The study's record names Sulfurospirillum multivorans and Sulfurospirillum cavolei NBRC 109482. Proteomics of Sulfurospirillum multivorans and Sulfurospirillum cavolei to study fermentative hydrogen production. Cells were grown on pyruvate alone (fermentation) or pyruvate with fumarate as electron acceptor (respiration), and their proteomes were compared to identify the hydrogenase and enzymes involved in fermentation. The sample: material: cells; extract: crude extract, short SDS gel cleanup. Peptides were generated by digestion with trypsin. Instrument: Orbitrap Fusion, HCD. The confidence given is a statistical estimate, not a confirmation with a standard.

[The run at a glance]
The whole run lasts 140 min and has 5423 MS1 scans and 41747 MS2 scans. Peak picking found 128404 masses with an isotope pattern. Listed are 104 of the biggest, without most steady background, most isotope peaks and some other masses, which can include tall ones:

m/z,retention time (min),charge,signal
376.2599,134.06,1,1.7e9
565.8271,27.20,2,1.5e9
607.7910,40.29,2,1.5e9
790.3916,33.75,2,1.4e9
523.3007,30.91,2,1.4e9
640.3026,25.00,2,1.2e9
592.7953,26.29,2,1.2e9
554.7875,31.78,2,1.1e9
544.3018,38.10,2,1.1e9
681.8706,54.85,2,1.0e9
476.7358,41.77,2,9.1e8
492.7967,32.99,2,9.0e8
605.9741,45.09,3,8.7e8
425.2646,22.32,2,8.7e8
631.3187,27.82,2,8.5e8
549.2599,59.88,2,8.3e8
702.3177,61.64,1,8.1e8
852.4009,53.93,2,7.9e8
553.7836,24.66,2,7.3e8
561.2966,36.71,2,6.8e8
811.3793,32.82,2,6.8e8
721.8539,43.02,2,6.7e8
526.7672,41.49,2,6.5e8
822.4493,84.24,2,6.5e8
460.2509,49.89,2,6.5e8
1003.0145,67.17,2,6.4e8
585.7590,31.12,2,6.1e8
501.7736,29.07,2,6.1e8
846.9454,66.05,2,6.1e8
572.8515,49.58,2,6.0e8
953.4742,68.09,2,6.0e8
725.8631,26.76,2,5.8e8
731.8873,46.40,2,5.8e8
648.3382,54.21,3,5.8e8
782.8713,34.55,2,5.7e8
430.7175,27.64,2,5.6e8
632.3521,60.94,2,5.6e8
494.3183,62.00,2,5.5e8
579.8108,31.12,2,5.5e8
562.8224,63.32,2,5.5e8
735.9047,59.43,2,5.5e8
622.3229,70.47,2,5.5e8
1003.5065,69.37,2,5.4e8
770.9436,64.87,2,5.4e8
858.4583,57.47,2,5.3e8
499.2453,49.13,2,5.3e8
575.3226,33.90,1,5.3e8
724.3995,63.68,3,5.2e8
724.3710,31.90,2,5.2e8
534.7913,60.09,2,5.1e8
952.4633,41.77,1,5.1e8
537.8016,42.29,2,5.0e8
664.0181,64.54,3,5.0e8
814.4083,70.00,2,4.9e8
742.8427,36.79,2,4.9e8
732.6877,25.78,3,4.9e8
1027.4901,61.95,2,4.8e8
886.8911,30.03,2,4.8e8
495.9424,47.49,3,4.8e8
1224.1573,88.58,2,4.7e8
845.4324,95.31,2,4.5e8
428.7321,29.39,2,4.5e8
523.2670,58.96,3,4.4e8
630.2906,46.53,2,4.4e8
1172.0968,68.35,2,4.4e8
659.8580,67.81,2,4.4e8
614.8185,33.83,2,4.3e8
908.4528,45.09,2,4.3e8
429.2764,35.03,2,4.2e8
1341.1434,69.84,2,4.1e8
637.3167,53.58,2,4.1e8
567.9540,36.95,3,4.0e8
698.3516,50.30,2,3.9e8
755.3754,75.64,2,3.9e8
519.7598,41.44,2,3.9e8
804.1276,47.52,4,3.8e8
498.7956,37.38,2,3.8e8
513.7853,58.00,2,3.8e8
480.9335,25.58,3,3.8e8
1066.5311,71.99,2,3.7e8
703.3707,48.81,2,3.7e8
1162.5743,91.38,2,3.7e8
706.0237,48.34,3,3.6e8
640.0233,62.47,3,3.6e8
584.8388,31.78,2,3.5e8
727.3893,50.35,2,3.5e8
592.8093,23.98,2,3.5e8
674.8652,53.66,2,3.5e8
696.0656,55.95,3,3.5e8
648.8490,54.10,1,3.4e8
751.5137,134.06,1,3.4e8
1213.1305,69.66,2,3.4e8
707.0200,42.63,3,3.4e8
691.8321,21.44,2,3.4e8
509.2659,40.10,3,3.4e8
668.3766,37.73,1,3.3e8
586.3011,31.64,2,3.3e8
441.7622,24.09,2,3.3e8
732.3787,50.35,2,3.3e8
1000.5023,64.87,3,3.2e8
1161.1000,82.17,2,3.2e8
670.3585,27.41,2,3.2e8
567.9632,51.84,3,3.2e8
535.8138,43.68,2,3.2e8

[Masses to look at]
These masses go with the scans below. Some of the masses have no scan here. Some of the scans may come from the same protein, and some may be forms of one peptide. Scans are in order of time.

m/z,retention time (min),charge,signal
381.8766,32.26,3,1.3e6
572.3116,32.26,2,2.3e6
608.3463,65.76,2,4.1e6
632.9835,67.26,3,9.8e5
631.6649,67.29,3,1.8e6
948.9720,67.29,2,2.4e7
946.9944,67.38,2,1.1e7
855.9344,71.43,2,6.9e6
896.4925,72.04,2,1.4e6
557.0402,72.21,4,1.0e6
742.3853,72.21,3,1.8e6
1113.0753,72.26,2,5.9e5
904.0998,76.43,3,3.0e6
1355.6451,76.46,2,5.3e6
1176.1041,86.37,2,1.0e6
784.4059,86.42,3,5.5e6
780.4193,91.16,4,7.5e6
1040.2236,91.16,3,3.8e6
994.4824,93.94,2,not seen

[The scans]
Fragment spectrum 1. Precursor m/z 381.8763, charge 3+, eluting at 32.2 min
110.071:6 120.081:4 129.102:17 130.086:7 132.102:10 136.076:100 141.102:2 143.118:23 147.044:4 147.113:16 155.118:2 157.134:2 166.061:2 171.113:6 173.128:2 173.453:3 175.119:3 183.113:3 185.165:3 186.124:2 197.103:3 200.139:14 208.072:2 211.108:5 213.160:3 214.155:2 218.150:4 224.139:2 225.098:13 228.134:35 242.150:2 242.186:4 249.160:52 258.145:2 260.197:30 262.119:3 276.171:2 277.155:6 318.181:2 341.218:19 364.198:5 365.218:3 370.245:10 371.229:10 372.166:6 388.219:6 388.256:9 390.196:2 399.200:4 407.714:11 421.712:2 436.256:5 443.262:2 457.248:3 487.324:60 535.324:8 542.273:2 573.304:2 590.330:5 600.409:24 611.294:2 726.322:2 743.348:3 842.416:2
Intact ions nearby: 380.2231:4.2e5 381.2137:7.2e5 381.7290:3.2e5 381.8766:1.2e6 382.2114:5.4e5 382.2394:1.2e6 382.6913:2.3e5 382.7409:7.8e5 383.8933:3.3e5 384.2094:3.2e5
Hits: {"AVSHFKENVL": 0.90}
Interpreted peaks: 110.071 -> immonium H, 120.081 -> immonium F, 132.102 -> y1, 143.118 -> a2, 171.113 -> b2, 213.160 -> y2-H2O, 258.145 -> b3, 542.273 -> b5

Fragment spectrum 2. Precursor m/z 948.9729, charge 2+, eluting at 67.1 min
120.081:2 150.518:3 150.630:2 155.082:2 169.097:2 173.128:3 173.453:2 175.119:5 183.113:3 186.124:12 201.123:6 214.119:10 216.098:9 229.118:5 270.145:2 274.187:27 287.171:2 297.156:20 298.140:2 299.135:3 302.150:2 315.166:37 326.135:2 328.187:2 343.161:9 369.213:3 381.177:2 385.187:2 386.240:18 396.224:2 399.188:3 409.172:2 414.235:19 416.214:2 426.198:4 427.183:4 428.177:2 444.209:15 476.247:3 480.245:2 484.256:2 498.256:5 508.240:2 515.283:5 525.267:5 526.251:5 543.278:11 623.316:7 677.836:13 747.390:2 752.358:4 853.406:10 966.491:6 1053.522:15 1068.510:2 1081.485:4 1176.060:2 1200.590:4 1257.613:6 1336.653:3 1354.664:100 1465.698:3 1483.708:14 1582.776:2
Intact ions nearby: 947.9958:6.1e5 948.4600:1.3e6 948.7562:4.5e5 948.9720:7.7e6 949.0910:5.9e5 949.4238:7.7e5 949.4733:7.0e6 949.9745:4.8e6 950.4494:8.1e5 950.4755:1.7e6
Hits: {"VTNVEPGFSLTEFSDVR": 0.99}
Interpreted peaks: 120.081 -> immonium F, 155.082 -> internal PG, 173.128 -> a2, 175.119 -> y1, 183.113 -> b2-H2O, 186.124 -> internal NV-CO, 201.123 -> b2, 214.119 -> internal NV, 216.098 -> internal TN, 229.118 -> internal VE, 274.187 -> y2, 287.171 -> a3, 297.156 -> b3-H2O, 298.140 -> b3-NH3, 302.150 -> internal PGF, 315.166 -> b3, 343.161 -> internal NVE, 386.240 -> a4, 396.224 -> b4-H2O, 414.235 -> b4, 444.209 -> internal TNVE, 476.247 -> y4, 515.283 -> a5, 525.267 -> b5-H2O, 526.251 -> b5-NH3, 543.278 -> b5, 623.316 -> y5, 677.836 -> y12^2, 752.358 -> y6, 853.406 -> y7, 966.491 -> y8, 1053.522 -> y9, 1200.590 -> y10, 1257.613 -> y11, 1336.653 -> y12-H2O, 1354.664 -> y12, 1465.698 -> y13-H2O, 1483.708 -> y13, 1582.776 -> y14

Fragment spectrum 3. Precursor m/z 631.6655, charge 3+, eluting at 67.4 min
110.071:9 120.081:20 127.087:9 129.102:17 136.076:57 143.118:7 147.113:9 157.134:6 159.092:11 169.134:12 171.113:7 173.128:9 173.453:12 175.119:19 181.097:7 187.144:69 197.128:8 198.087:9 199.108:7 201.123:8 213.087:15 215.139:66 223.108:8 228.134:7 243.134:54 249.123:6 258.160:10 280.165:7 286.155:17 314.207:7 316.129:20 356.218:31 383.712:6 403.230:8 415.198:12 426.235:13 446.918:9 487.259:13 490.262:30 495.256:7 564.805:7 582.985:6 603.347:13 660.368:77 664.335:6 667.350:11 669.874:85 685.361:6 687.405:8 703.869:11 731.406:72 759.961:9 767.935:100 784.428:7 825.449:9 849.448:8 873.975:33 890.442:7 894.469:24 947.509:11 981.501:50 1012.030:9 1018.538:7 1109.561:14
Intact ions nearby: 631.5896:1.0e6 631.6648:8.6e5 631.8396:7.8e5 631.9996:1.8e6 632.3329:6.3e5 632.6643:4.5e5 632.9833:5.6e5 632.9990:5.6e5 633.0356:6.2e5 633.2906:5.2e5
Hits: {"IEIMPTVQSYAGLSVER": 0.99}
Interpreted peaks: 136.076 -> immonium Y, 143.118 -> internal GL-CO, 171.113 -> internal GL, 173.128 -> internal TV-CO, 175.119 -> y1, 181.097 -> internal PT-H2O, 199.108 -> internal PT, 201.123 -> internal TV, 215.139 -> a2, 228.134 -> internal VQ, 243.134 -> b2, 286.155 -> y2-H2O, 356.218 -> b3, 403.230 -> y3, 426.235 -> internal PTVQ, 487.259 -> b4, 490.262 -> y4, 603.347 -> y5, 660.368 -> y6, 667.350 -> b6-H2O, 685.361 -> b6, 703.869 -> y13^2, 731.406 -> y7, 784.428 -> b7, 894.469 -> y8, 981.501 -> y9, 1109.561 -> y10

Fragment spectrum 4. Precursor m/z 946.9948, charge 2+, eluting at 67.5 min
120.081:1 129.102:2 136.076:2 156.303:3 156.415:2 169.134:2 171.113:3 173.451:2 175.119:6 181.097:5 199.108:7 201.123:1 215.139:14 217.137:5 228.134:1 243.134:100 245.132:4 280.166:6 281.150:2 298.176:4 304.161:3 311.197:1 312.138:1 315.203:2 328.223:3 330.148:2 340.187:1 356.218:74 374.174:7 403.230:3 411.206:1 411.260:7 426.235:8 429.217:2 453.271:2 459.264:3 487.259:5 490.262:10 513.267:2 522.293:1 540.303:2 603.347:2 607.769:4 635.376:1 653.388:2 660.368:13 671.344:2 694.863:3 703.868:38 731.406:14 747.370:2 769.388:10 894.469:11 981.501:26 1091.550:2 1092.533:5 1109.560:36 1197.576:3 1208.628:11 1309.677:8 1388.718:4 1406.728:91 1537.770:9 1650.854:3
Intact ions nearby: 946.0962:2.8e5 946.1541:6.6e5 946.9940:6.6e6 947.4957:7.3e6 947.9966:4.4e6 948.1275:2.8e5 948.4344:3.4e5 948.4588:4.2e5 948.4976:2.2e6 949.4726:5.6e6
Same neutral mass as scan 3, at another charge and at about the same time. Recurring here: that scan's y4, y5, y6, y7, y8, y9, y10 and y13^2.
Hits: {"IEIMPTVQSYAGLSVER": 0.99}
Interpreted peaks: 136.076 -> immonium Y, 171.113 -> internal GL, 175.119 -> y1, 181.097 -> internal PT-H2O, 199.108 -> internal PT, 201.123 -> internal TV, 215.139 -> a2, 217.137 -> internal IM-CO, 228.134 -> internal VQ, 243.134 -> b2, 245.132 -> internal IM, 280.166 -> internal PTV-H2O, 298.176 -> internal PTV, 304.161 -> y2, 312.138 -> internal MPT-H2O, 328.223 -> a3, 330.148 -> internal MPT, 356.218 -> b3, 374.174 -> internal EIM, 403.230 -> y3, 426.235 -> internal PTVQ, 429.217 -> internal MPTV, 459.264 -> a4, 487.259 -> b4, 490.262 -> y4, 513.267 -> internal PTVQS, 603.347 -> y5, 660.368 -> y6, 694.863 -> y13-H2O^2, 703.868 -> y13^2, 731.406 -> y7, 769.388 -> y14^2, 894.469 -> y8, 981.501 -> y9, 1091.550 -> y10-H2O, 1092.533 -> y10-NH3, 1109.560 -> y10, 1208.628 -> y11, 1309.677 -> y12, 1388.718 -> y13-H2O, 1406.728 -> y13, 1537.770 -> y14, 1650.854 -> y15

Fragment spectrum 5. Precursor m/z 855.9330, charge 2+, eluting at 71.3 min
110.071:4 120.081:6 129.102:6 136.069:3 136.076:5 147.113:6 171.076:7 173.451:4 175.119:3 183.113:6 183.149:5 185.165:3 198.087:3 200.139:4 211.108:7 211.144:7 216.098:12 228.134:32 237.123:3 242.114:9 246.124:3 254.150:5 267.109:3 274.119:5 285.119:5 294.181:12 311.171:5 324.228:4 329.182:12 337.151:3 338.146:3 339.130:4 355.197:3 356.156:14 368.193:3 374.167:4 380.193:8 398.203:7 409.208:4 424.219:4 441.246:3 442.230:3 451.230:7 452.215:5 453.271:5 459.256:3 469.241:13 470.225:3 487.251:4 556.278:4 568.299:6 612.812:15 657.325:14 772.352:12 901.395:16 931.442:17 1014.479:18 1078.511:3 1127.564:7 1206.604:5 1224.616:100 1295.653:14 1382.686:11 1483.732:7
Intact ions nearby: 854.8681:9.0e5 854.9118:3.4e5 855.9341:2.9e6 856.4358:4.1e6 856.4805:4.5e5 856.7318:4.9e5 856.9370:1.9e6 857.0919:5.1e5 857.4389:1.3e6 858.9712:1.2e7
Hits: {"LNTSAPLLEDTFDFK": 0.99}
Interpreted peaks: 120.081 -> immonium F, 129.102 -> y1-H2O, 147.113 -> y1, 183.149 -> internal PL-CO, 198.087 -> internal NT-H2O, 200.139 -> a2, 211.108 -> b2-NH3, 211.144 -> internal PL, 216.098 -> internal NT, 228.134 -> b2, 294.181 -> y2, 311.171 -> b3-H2O, 324.228 -> internal PLL, 329.182 -> b3, 374.167 -> internal NTSA, 398.203 -> b4-H2O, 409.208 -> y3, 453.271 -> internal PLLE, 459.256 -> a5, 469.241 -> b5-H2O, 470.225 -> b5-NH3, 487.251 -> b5, 556.278 -> y4, 568.299 -> internal PLLED, 612.812 -> y10^2, 657.325 -> y5, 772.352 -> y6, 901.395 -> y7, 1014.479 -> y8, 1127.564 -> y9, 1206.604 -> y10-H2O, 1224.616 -> y10, 1295.653 -> y11, 1382.686 -> y12, 1483.732 -> y13

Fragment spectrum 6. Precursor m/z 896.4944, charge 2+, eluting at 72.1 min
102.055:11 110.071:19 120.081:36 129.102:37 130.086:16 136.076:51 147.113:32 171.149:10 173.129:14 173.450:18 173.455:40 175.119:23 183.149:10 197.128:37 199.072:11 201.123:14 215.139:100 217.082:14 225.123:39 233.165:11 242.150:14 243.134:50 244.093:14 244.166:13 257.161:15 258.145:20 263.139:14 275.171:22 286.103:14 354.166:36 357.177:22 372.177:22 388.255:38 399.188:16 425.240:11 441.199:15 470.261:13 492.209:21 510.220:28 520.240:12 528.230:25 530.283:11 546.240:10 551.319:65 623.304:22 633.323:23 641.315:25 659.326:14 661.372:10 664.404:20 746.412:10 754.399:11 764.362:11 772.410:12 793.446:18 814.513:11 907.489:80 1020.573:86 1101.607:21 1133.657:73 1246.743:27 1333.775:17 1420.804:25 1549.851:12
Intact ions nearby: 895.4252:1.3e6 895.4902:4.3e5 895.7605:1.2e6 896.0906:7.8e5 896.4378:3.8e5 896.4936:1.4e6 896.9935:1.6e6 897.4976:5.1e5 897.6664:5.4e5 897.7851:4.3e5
Hits: {"EIESSLLINEIYLQK": 0.99}
Interpreted peaks: 102.055 -> a1, 129.102 -> y1-H2O, 130.086 -> y1-NH3, 136.076 -> immonium Y, 147.113 -> y1, 173.129 -> internal SL-CO, 199.072 -> internal ES-H2O, 201.123 -> internal SL, 215.139 -> a2, 217.082 -> internal ES, 225.123 -> b2-H2O, 242.150 -> internal LQ, 243.134 -> b2, 244.093 -> internal NE, 257.161 -> y2-H2O, 258.145 -> y2-NH3, 275.171 -> y2, 354.166 -> b3-H2O, 357.177 -> internal INE, 372.177 -> b3, 388.255 -> y3, 441.199 -> b4-H2O, 470.261 -> internal LINE, 520.240 -> internal NEIY, 528.230 -> b5-H2O, 546.240 -> b5, 551.319 -> y4, 641.315 -> b6-H2O, 659.326 -> b6, 664.404 -> y5, 754.399 -> b7-H2O, 772.410 -> b7, 793.446 -> y6, 907.489 -> y7, 1020.573 -> y8, 1133.657 -> y9, 1246.743 -> y10, 1333.775 -> y11, 1420.804 -> y12, 1549.851 -> y13

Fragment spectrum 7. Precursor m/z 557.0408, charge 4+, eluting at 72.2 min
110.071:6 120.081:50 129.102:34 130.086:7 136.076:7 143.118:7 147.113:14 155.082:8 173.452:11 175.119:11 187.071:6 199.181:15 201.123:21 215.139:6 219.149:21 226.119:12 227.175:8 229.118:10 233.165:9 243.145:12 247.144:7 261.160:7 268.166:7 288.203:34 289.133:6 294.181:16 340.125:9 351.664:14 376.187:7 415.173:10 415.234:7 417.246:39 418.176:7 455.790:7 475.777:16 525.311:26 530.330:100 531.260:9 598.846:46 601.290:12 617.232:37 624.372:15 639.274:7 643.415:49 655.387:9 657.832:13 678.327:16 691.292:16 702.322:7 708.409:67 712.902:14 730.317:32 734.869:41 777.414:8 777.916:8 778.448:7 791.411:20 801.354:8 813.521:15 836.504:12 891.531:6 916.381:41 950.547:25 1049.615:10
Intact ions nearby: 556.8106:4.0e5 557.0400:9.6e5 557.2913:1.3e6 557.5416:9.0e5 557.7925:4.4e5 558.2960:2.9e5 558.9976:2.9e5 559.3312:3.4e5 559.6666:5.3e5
Hits: {"NYHSDIADLFVNKPGFIFK": 0.99}
Interpreted peaks: 110.071 -> immonium H, 120.081 -> immonium F, 129.102 -> y1-H2O, 130.086 -> y1-NH3, 136.076 -> immonium Y, 147.113 -> y1, 294.181 -> y2, 340.125 -> internal HSD, 376.187 -> internal DLF, 415.173 -> b3, 415.234 -> internal PGFI, 475.777 -> y8^2, 525.311 -> y9^2, 598.846 -> y10^2, 617.232 -> b5, 655.387 -> y11^2, 702.322 -> a6, 708.409 -> y6, 712.902 -> y12^2, 730.317 -> b6, 801.354 -> b7, 836.504 -> y7, 916.381 -> b8, 950.547 -> y8, 1049.615 -> y9
Likely interfering peptide: C[+57.0215]KEIC[+57.0215]PGKIDIPGLILEIR/4 at m/z 556.81, with 175.119 -> y1, 288.203 -> y2, 289.133 -> b2, 417.246 -> y3, 418.176 -> b3, 530.330 -> y4, 531.260 -> b4, 643.415 -> y5, 691.292 -> b5, 813.521 -> y7

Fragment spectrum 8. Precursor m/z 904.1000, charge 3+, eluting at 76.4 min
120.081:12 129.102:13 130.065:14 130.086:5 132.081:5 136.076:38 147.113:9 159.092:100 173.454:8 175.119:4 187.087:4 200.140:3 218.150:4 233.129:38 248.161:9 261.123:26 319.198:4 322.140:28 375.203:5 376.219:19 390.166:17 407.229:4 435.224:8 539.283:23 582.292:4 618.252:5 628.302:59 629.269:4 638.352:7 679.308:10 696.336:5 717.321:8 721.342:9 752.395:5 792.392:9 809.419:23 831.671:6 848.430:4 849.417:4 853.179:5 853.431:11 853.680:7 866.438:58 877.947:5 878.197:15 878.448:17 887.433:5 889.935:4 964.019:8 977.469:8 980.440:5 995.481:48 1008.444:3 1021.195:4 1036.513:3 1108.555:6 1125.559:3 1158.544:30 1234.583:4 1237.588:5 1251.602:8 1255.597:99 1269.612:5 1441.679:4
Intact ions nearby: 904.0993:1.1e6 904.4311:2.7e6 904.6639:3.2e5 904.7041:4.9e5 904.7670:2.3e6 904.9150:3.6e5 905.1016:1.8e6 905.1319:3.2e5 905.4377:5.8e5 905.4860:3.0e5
Hits: {"TGYIFNLGSTAGSWPYEGGNVYGATK": 0.99}
Interpreted peaks: 120.081 -> immonium F, 129.102 -> y1-H2O, 130.086 -> y1-NH3, 136.076 -> immonium Y, 147.113 -> y1, 159.092 -> immonium W, 233.129 -> internal PY-CO, 248.161 -> y2, 261.123 -> internal PY, 319.198 -> y3, 322.140 -> b3, 375.203 -> internal IFN, 376.219 -> y4, 390.166 -> internal PYE, 407.229 -> a4, 435.224 -> b4, 539.283 -> y5, 582.292 -> b5, 618.252 -> internal PYEGGN, 628.302 -> y12^2, 638.352 -> y6, 679.308 -> b6-NH3, 696.336 -> b6, 721.342 -> y13^2, 752.395 -> y7, 792.392 -> b7-NH3, 809.419 -> b7, 848.430 -> b8-H2O, 849.417 -> b8-NH3, 866.438 -> b8, 977.469 -> y10-H2O, 995.481 -> y10, 1036.513 -> b10-H2O, 1125.559 -> b11, 1158.544 -> y11, 1237.588 -> y12-H2O, 1251.602 -> b13-H2O, 1255.597 -> y12, 1269.612 -> b13, 1441.679 -> y13

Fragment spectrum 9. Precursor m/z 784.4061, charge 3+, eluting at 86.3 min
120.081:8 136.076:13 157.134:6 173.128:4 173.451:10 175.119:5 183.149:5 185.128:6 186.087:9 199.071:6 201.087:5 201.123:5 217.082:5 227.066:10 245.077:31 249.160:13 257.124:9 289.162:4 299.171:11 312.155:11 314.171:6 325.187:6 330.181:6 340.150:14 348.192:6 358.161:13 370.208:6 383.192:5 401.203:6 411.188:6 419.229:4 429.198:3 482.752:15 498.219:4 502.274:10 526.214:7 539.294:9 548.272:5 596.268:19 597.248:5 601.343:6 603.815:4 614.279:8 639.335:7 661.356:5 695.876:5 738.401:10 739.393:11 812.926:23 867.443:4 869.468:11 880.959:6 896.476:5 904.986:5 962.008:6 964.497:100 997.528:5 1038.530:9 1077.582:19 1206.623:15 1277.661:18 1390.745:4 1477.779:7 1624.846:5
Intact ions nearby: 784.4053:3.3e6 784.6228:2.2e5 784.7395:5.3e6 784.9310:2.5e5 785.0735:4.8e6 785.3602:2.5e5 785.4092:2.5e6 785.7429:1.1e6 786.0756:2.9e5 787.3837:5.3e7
Hits: {"EDIANAIFSLAELPEHVNVNR": 0.99}
Interpreted peaks: 120.081 -> immonium F, 157.134 -> internal IA-CO, 173.128 -> internal SL-CO, 175.119 -> y1, 185.128 -> internal IA, 186.087 -> internal AN, 201.087 -> internal AE, 201.123 -> internal SL, 217.082 -> a2, 227.066 -> b2-H2O, 245.077 -> b2, 257.124 -> internal ANA, 289.162 -> y2, 299.171 -> internal IAN, 314.171 -> internal LAE, 330.181 -> internal IFS-H2O, 340.150 -> b3-H2O, 348.192 -> internal IFS, 358.161 -> b3, 370.208 -> internal IANA, 401.203 -> a4, 411.188 -> b4-H2O, 419.229 -> internal AIFS, 429.198 -> b4, 482.752 -> y8^2, 502.274 -> y4, 526.214 -> b5-NH3, 539.294 -> y9^2, 596.268 -> b6-H2O, 597.248 -> b6-NH3, 601.343 -> y5, 603.815 -> y10^2, 614.279 -> b6, 639.335 -> y11^2, 695.876 -> y12^2, 738.401 -> y6, 739.393 -> y13^2, 812.926 -> y14^2, 867.443 -> y7, 869.468 -> y15^2, 896.476 -> y16-NH3^2, 904.986 -> y16^2, 962.008 -> y17^2, 964.497 -> y8, 997.528 -> y18^2, 1077.582 -> y9, 1206.623 -> y10, 1277.661 -> y11, 1390.745 -> y12, 1477.779 -> y13, 1624.846 -> y14

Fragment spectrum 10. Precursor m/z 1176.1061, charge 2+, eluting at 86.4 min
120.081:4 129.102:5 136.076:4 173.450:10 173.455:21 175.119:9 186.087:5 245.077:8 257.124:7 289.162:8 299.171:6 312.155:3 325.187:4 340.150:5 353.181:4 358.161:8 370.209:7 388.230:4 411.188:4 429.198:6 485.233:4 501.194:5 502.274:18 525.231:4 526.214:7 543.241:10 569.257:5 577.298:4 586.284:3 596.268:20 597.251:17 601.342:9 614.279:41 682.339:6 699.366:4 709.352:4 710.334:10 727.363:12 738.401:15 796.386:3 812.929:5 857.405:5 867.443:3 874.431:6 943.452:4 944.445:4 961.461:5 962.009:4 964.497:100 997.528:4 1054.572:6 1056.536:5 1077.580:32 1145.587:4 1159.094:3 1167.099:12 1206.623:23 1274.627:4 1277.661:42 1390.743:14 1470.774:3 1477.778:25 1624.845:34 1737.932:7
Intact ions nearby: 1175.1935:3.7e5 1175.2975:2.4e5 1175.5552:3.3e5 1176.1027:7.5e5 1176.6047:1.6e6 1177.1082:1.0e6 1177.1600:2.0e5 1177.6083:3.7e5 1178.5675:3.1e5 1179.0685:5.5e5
The same neutral mass as scan 9, at another charge and at about the same time. The peaks in common include that scan's y10, y11, y12, y13, y14, y14^2, y17^2 and y18^2.
Hits: {"EDIANAIFSLAELPEHVNVNR": 0.99}
Interpreted peaks: 120.081 -> immonium F, 175.119 -> y1, 186.087 -> internal AN, 245.077 -> b2, 257.124 -> internal ANA, 289.162 -> y2, 299.171 -> internal IAN, 340.150 -> b3-H2O, 358.161 -> b3, 370.209 -> internal IANA, 388.230 -> y3, 411.188 -> b4-H2O, 429.198 -> b4, 502.274 -> y4, 525.231 -> b5-H2O, 526.214 -> b5-NH3, 543.241 -> b5, 586.284 -> a6, 596.268 -> b6-H2O, 597.251 -> b6-NH3, 601.342 -> y5, 614.279 -> b6, 699.366 -> a7, 709.352 -> b7-H2O, 710.334 -> b7-NH3, 727.363 -> b7, 738.401 -> y6, 812.929 -> y14^2, 857.405 -> b8-NH3, 867.443 -> y7, 874.431 -> b8, 943.452 -> b9-H2O, 944.445 -> b9-NH3, 961.461 -> b9, 962.009 -> y17^2, 964.497 -> y8, 997.528 -> y18^2, 1056.536 -> b10-H2O, 1077.580 -> y9, 1145.587 -> b11, 1167.099 -> prec-H2O^2, 1206.623 -> y10, 1274.627 -> b12, 1277.661 -> y11, 1390.743 -> y12, 1477.778 -> y13, 1624.845 -> y14, 1737.932 -> y15

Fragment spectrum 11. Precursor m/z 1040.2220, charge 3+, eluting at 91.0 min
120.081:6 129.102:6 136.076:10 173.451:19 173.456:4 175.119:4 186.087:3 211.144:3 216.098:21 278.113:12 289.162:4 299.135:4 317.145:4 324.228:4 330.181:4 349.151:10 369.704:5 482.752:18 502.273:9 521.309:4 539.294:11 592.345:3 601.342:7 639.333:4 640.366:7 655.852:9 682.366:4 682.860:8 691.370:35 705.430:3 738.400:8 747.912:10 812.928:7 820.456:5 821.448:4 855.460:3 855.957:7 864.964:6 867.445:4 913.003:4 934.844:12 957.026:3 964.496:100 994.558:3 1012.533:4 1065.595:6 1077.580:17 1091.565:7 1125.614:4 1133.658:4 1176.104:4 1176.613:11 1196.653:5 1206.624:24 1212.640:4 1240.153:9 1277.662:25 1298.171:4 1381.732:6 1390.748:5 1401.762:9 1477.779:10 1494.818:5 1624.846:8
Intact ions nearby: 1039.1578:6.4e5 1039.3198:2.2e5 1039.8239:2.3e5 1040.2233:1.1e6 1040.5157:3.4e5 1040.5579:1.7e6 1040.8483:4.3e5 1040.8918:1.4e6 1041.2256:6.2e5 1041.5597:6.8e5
Compared with scan 10, the neutral mass is about 767.45 Da heavier. Shared peaks include scan 10's y8, y9, y10, y11, y12, y13, y14 and y14^2. Moved by the same mass: scan 10's b2 to 1012.533 (b9 here), b3 to 1125.614 (b10 here), b4 to 1196.653 (b11 here), b6 to 1381.732 (b13 here), b7 to 1494.818 (b14 here).
Hits: {"NTTPLLKEDIANAIFSLAELPEHVNVNR": 0.99}
Interpreted peaks: 120.081 -> immonium F, 175.119 -> y1, 186.087 -> internal AN, 211.144 -> internal PL, 216.098 -> b2, 289.162 -> y2, 299.135 -> b3-H2O, 317.145 -> b3, 324.228 -> internal PLL, 369.704 -> y6^2, 482.752 -> y8^2, 502.273 -> y4, 539.294 -> y9^2, 601.342 -> y5, 639.333 -> y11^2, 640.366 -> b6, 655.852 -> b12^2, 682.366 -> b13-H2O^2, 682.860 -> b13-NH3^2, 691.370 -> b13^2, 738.400 -> y6, 747.912 -> b14^2, 812.928 -> y14^2, 821.448 -> b15^2, 855.957 -> b16-H2O^2, 864.964 -> b16^2, 867.445 -> y7, 934.844 -> y25^3, 957.026 -> b18^2, 964.496 -> y8, 1012.533 -> b9, 1077.580 -> y9, 1125.614 -> b10, 1176.104 -> y21^2, 1196.653 -> b11, 1206.624 -> y10, 1240.153 -> y22^2, 1277.662 -> y11, 1381.732 -> b13, 1390.748 -> y12, 1401.762 -> y25^2, 1477.779 -> y13, 1494.818 -> b14, 1624.846 -> y14

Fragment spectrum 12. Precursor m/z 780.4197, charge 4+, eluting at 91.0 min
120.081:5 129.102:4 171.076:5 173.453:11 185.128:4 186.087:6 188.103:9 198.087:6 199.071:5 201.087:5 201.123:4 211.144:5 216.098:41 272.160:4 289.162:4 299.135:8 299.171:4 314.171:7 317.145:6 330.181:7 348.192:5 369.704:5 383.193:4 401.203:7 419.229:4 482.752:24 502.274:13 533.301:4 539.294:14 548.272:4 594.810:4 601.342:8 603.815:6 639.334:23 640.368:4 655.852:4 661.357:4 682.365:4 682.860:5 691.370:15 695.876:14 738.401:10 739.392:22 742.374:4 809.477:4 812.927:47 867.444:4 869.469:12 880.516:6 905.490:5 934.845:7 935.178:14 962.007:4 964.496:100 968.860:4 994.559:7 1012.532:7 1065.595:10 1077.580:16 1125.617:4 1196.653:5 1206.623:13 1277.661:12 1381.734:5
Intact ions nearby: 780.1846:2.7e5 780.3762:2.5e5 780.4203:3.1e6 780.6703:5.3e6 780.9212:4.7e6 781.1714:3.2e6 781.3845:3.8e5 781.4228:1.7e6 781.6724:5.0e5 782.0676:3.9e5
Same neutral mass as scan 11, in a different charge state and at about the same time. Shared peaks include that scan's y8^2, y9, y9^2, y10, y11, y11^2, y14^2 and y25^3.
Hits: {"NTTPLLKEDIANAIFSLAELPEHVNVNR": 0.99}
Interpreted peaks: 120.081 -> immonium F, 185.128 -> internal IA, 186.087 -> internal AN, 188.103 -> a2, 198.087 -> b2-H2O, 199.071 -> b2-NH3, 201.087 -> internal AE, 201.123 -> internal SL, 211.144 -> internal PL, 216.098 -> b2, 272.160 -> internal SLA, 289.162 -> y2, 299.135 -> b3-H2O, 299.171 -> internal IAN, 314.171 -> internal LAE, 317.145 -> b3, 330.181 -> internal IFS-H2O, 348.192 -> internal IFS, 369.704 -> y6^2, 401.203 -> internal SLAE, 419.229 -> internal AIFS, 482.752 -> y8^2, 502.274 -> y4, 539.294 -> y9^2, 594.810 -> y10-H2O^2, 601.342 -> y5, 603.815 -> y10^2, 639.334 -> y11^2, 640.368 -> b6, 655.852 -> b12^2, 682.365 -> b13-H2O^2, 682.860 -> b13-NH3^2, 691.370 -> b13^2, 695.876 -> y12^2, 738.401 -> y6, 739.392 -> y13^2, 812.927 -> y14^2, 867.444 -> y7, 869.469 -> y15^2, 934.845 -> y25^3, 935.178 -> y25^3 iso1, 962.007 -> y17^2, 964.496 -> y8, 1012.532 -> b9, 1077.580 -> y9, 1125.617 -> b10, 1196.653 -> b11, 1206.623 -> y10, 1277.661 -> y11, 1381.734 -> b13

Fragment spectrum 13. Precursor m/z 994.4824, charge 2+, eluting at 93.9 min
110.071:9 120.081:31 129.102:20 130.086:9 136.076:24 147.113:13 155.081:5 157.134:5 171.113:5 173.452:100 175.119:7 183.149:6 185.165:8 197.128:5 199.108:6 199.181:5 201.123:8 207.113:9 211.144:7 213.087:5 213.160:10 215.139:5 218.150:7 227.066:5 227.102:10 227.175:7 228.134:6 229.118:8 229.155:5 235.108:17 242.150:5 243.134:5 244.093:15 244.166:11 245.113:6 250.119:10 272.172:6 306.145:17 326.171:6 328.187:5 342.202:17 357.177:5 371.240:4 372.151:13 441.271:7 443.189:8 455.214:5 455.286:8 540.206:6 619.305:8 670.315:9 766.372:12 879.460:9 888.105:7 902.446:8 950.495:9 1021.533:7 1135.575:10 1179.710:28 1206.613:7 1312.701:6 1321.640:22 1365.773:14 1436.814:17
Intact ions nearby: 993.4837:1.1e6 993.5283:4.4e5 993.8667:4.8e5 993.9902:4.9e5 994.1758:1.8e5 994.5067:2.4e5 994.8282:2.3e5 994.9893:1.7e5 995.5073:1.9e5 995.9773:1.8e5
Hits: not identified

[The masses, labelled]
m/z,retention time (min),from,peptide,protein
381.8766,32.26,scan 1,AVSHFKENVL,Uncharacterized protein (A0AA86ALZ1)
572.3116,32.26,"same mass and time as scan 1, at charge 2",AVSHFKENVL,Uncharacterized protein (A0AA86ALZ1)
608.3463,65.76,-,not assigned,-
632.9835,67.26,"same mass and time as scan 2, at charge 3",VTNVEPGFSLTEFSDVR,Short-chain dehydrogenase/reductase subgroup 5 family protein (A0AA86ALL1)
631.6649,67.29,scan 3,IEIMPTVQSYAGLSVER,Short-chain dehydrogenase/reductase subgroup 5 family protein (A0AA86ALL1)
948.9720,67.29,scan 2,VTNVEPGFSLTEFSDVR,Short-chain dehydrogenase/reductase subgroup 5 family protein (A0AA86ALL1)
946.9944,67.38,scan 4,IEIMPTVQSYAGLSVER,Short-chain dehydrogenase/reductase subgroup 5 family protein (A0AA86ALL1)
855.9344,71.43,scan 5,LNTSAPLLEDTFDFK,Uncharacterized protein (A0AA86ALZ1)
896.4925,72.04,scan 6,EIESSLLINEIYLQK,Uncharacterized protein (A0AA86ALZ1)
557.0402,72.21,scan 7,NYHSDIADLFVNKPGFIFK,Uncharacterized protein (A0AA86ALZ1)
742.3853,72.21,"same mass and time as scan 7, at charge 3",NYHSDIADLFVNKPGFIFK,Uncharacterized protein (A0AA86ALZ1)
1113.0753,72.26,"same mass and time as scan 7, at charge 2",NYHSDIADLFVNKPGFIFK,Uncharacterized protein (A0AA86ALZ1)
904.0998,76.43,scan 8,TGYIFNLGSTAGSWPYEGGNVYGATK,Short-chain dehydrogenase/reductase subgroup 5 family protein (A0AA86ALL1)
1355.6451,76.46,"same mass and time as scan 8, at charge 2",TGYIFNLGSTAGSWPYEGGNVYGATK,Short-chain dehydrogenase/reductase subgroup 5 family protein (A0AA86ALL1)
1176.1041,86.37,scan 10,EDIANAIFSLAELPEHVNVNR,Short-chain dehydrogenase/reductase subgroup 5 family protein (A0AA86ALL1)
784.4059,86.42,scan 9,EDIANAIFSLAELPEHVNVNR,Short-chain dehydrogenase/reductase subgroup 5 family protein (A0AA86ALL1)
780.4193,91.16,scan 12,NTTPLLKEDIANAIFSLAELPEHVNVNR,Short-chain dehydrogenase/reductase subgroup 5 family protein (A0AA86ALL1)
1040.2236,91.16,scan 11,NTTPLLKEDIANAIFSLAELPEHVNVNR,Short-chain dehydrogenase/reductase subgroup 5 family protein (A0AA86ALL1)
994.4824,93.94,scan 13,not assigned,-

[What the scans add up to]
- Scans 1, 5, 6 and 7: 4 peptides of Uncharacterized protein (SMUL_0768, A0AA86ALZ1). These scans cover residues 31-49, 78-92, 194-208 and 383-392 of its 392 residues.
- Scans 2, 3, 4, 8, 9, 10, 11 and 12: 5 peptides of Short-chain dehydrogenase/reductase subgroup 5 family protein (SMUL_0460, A0AA86ALL1). These scans cover residues 129-154, 175-191 and 205-249 of its 251 residues.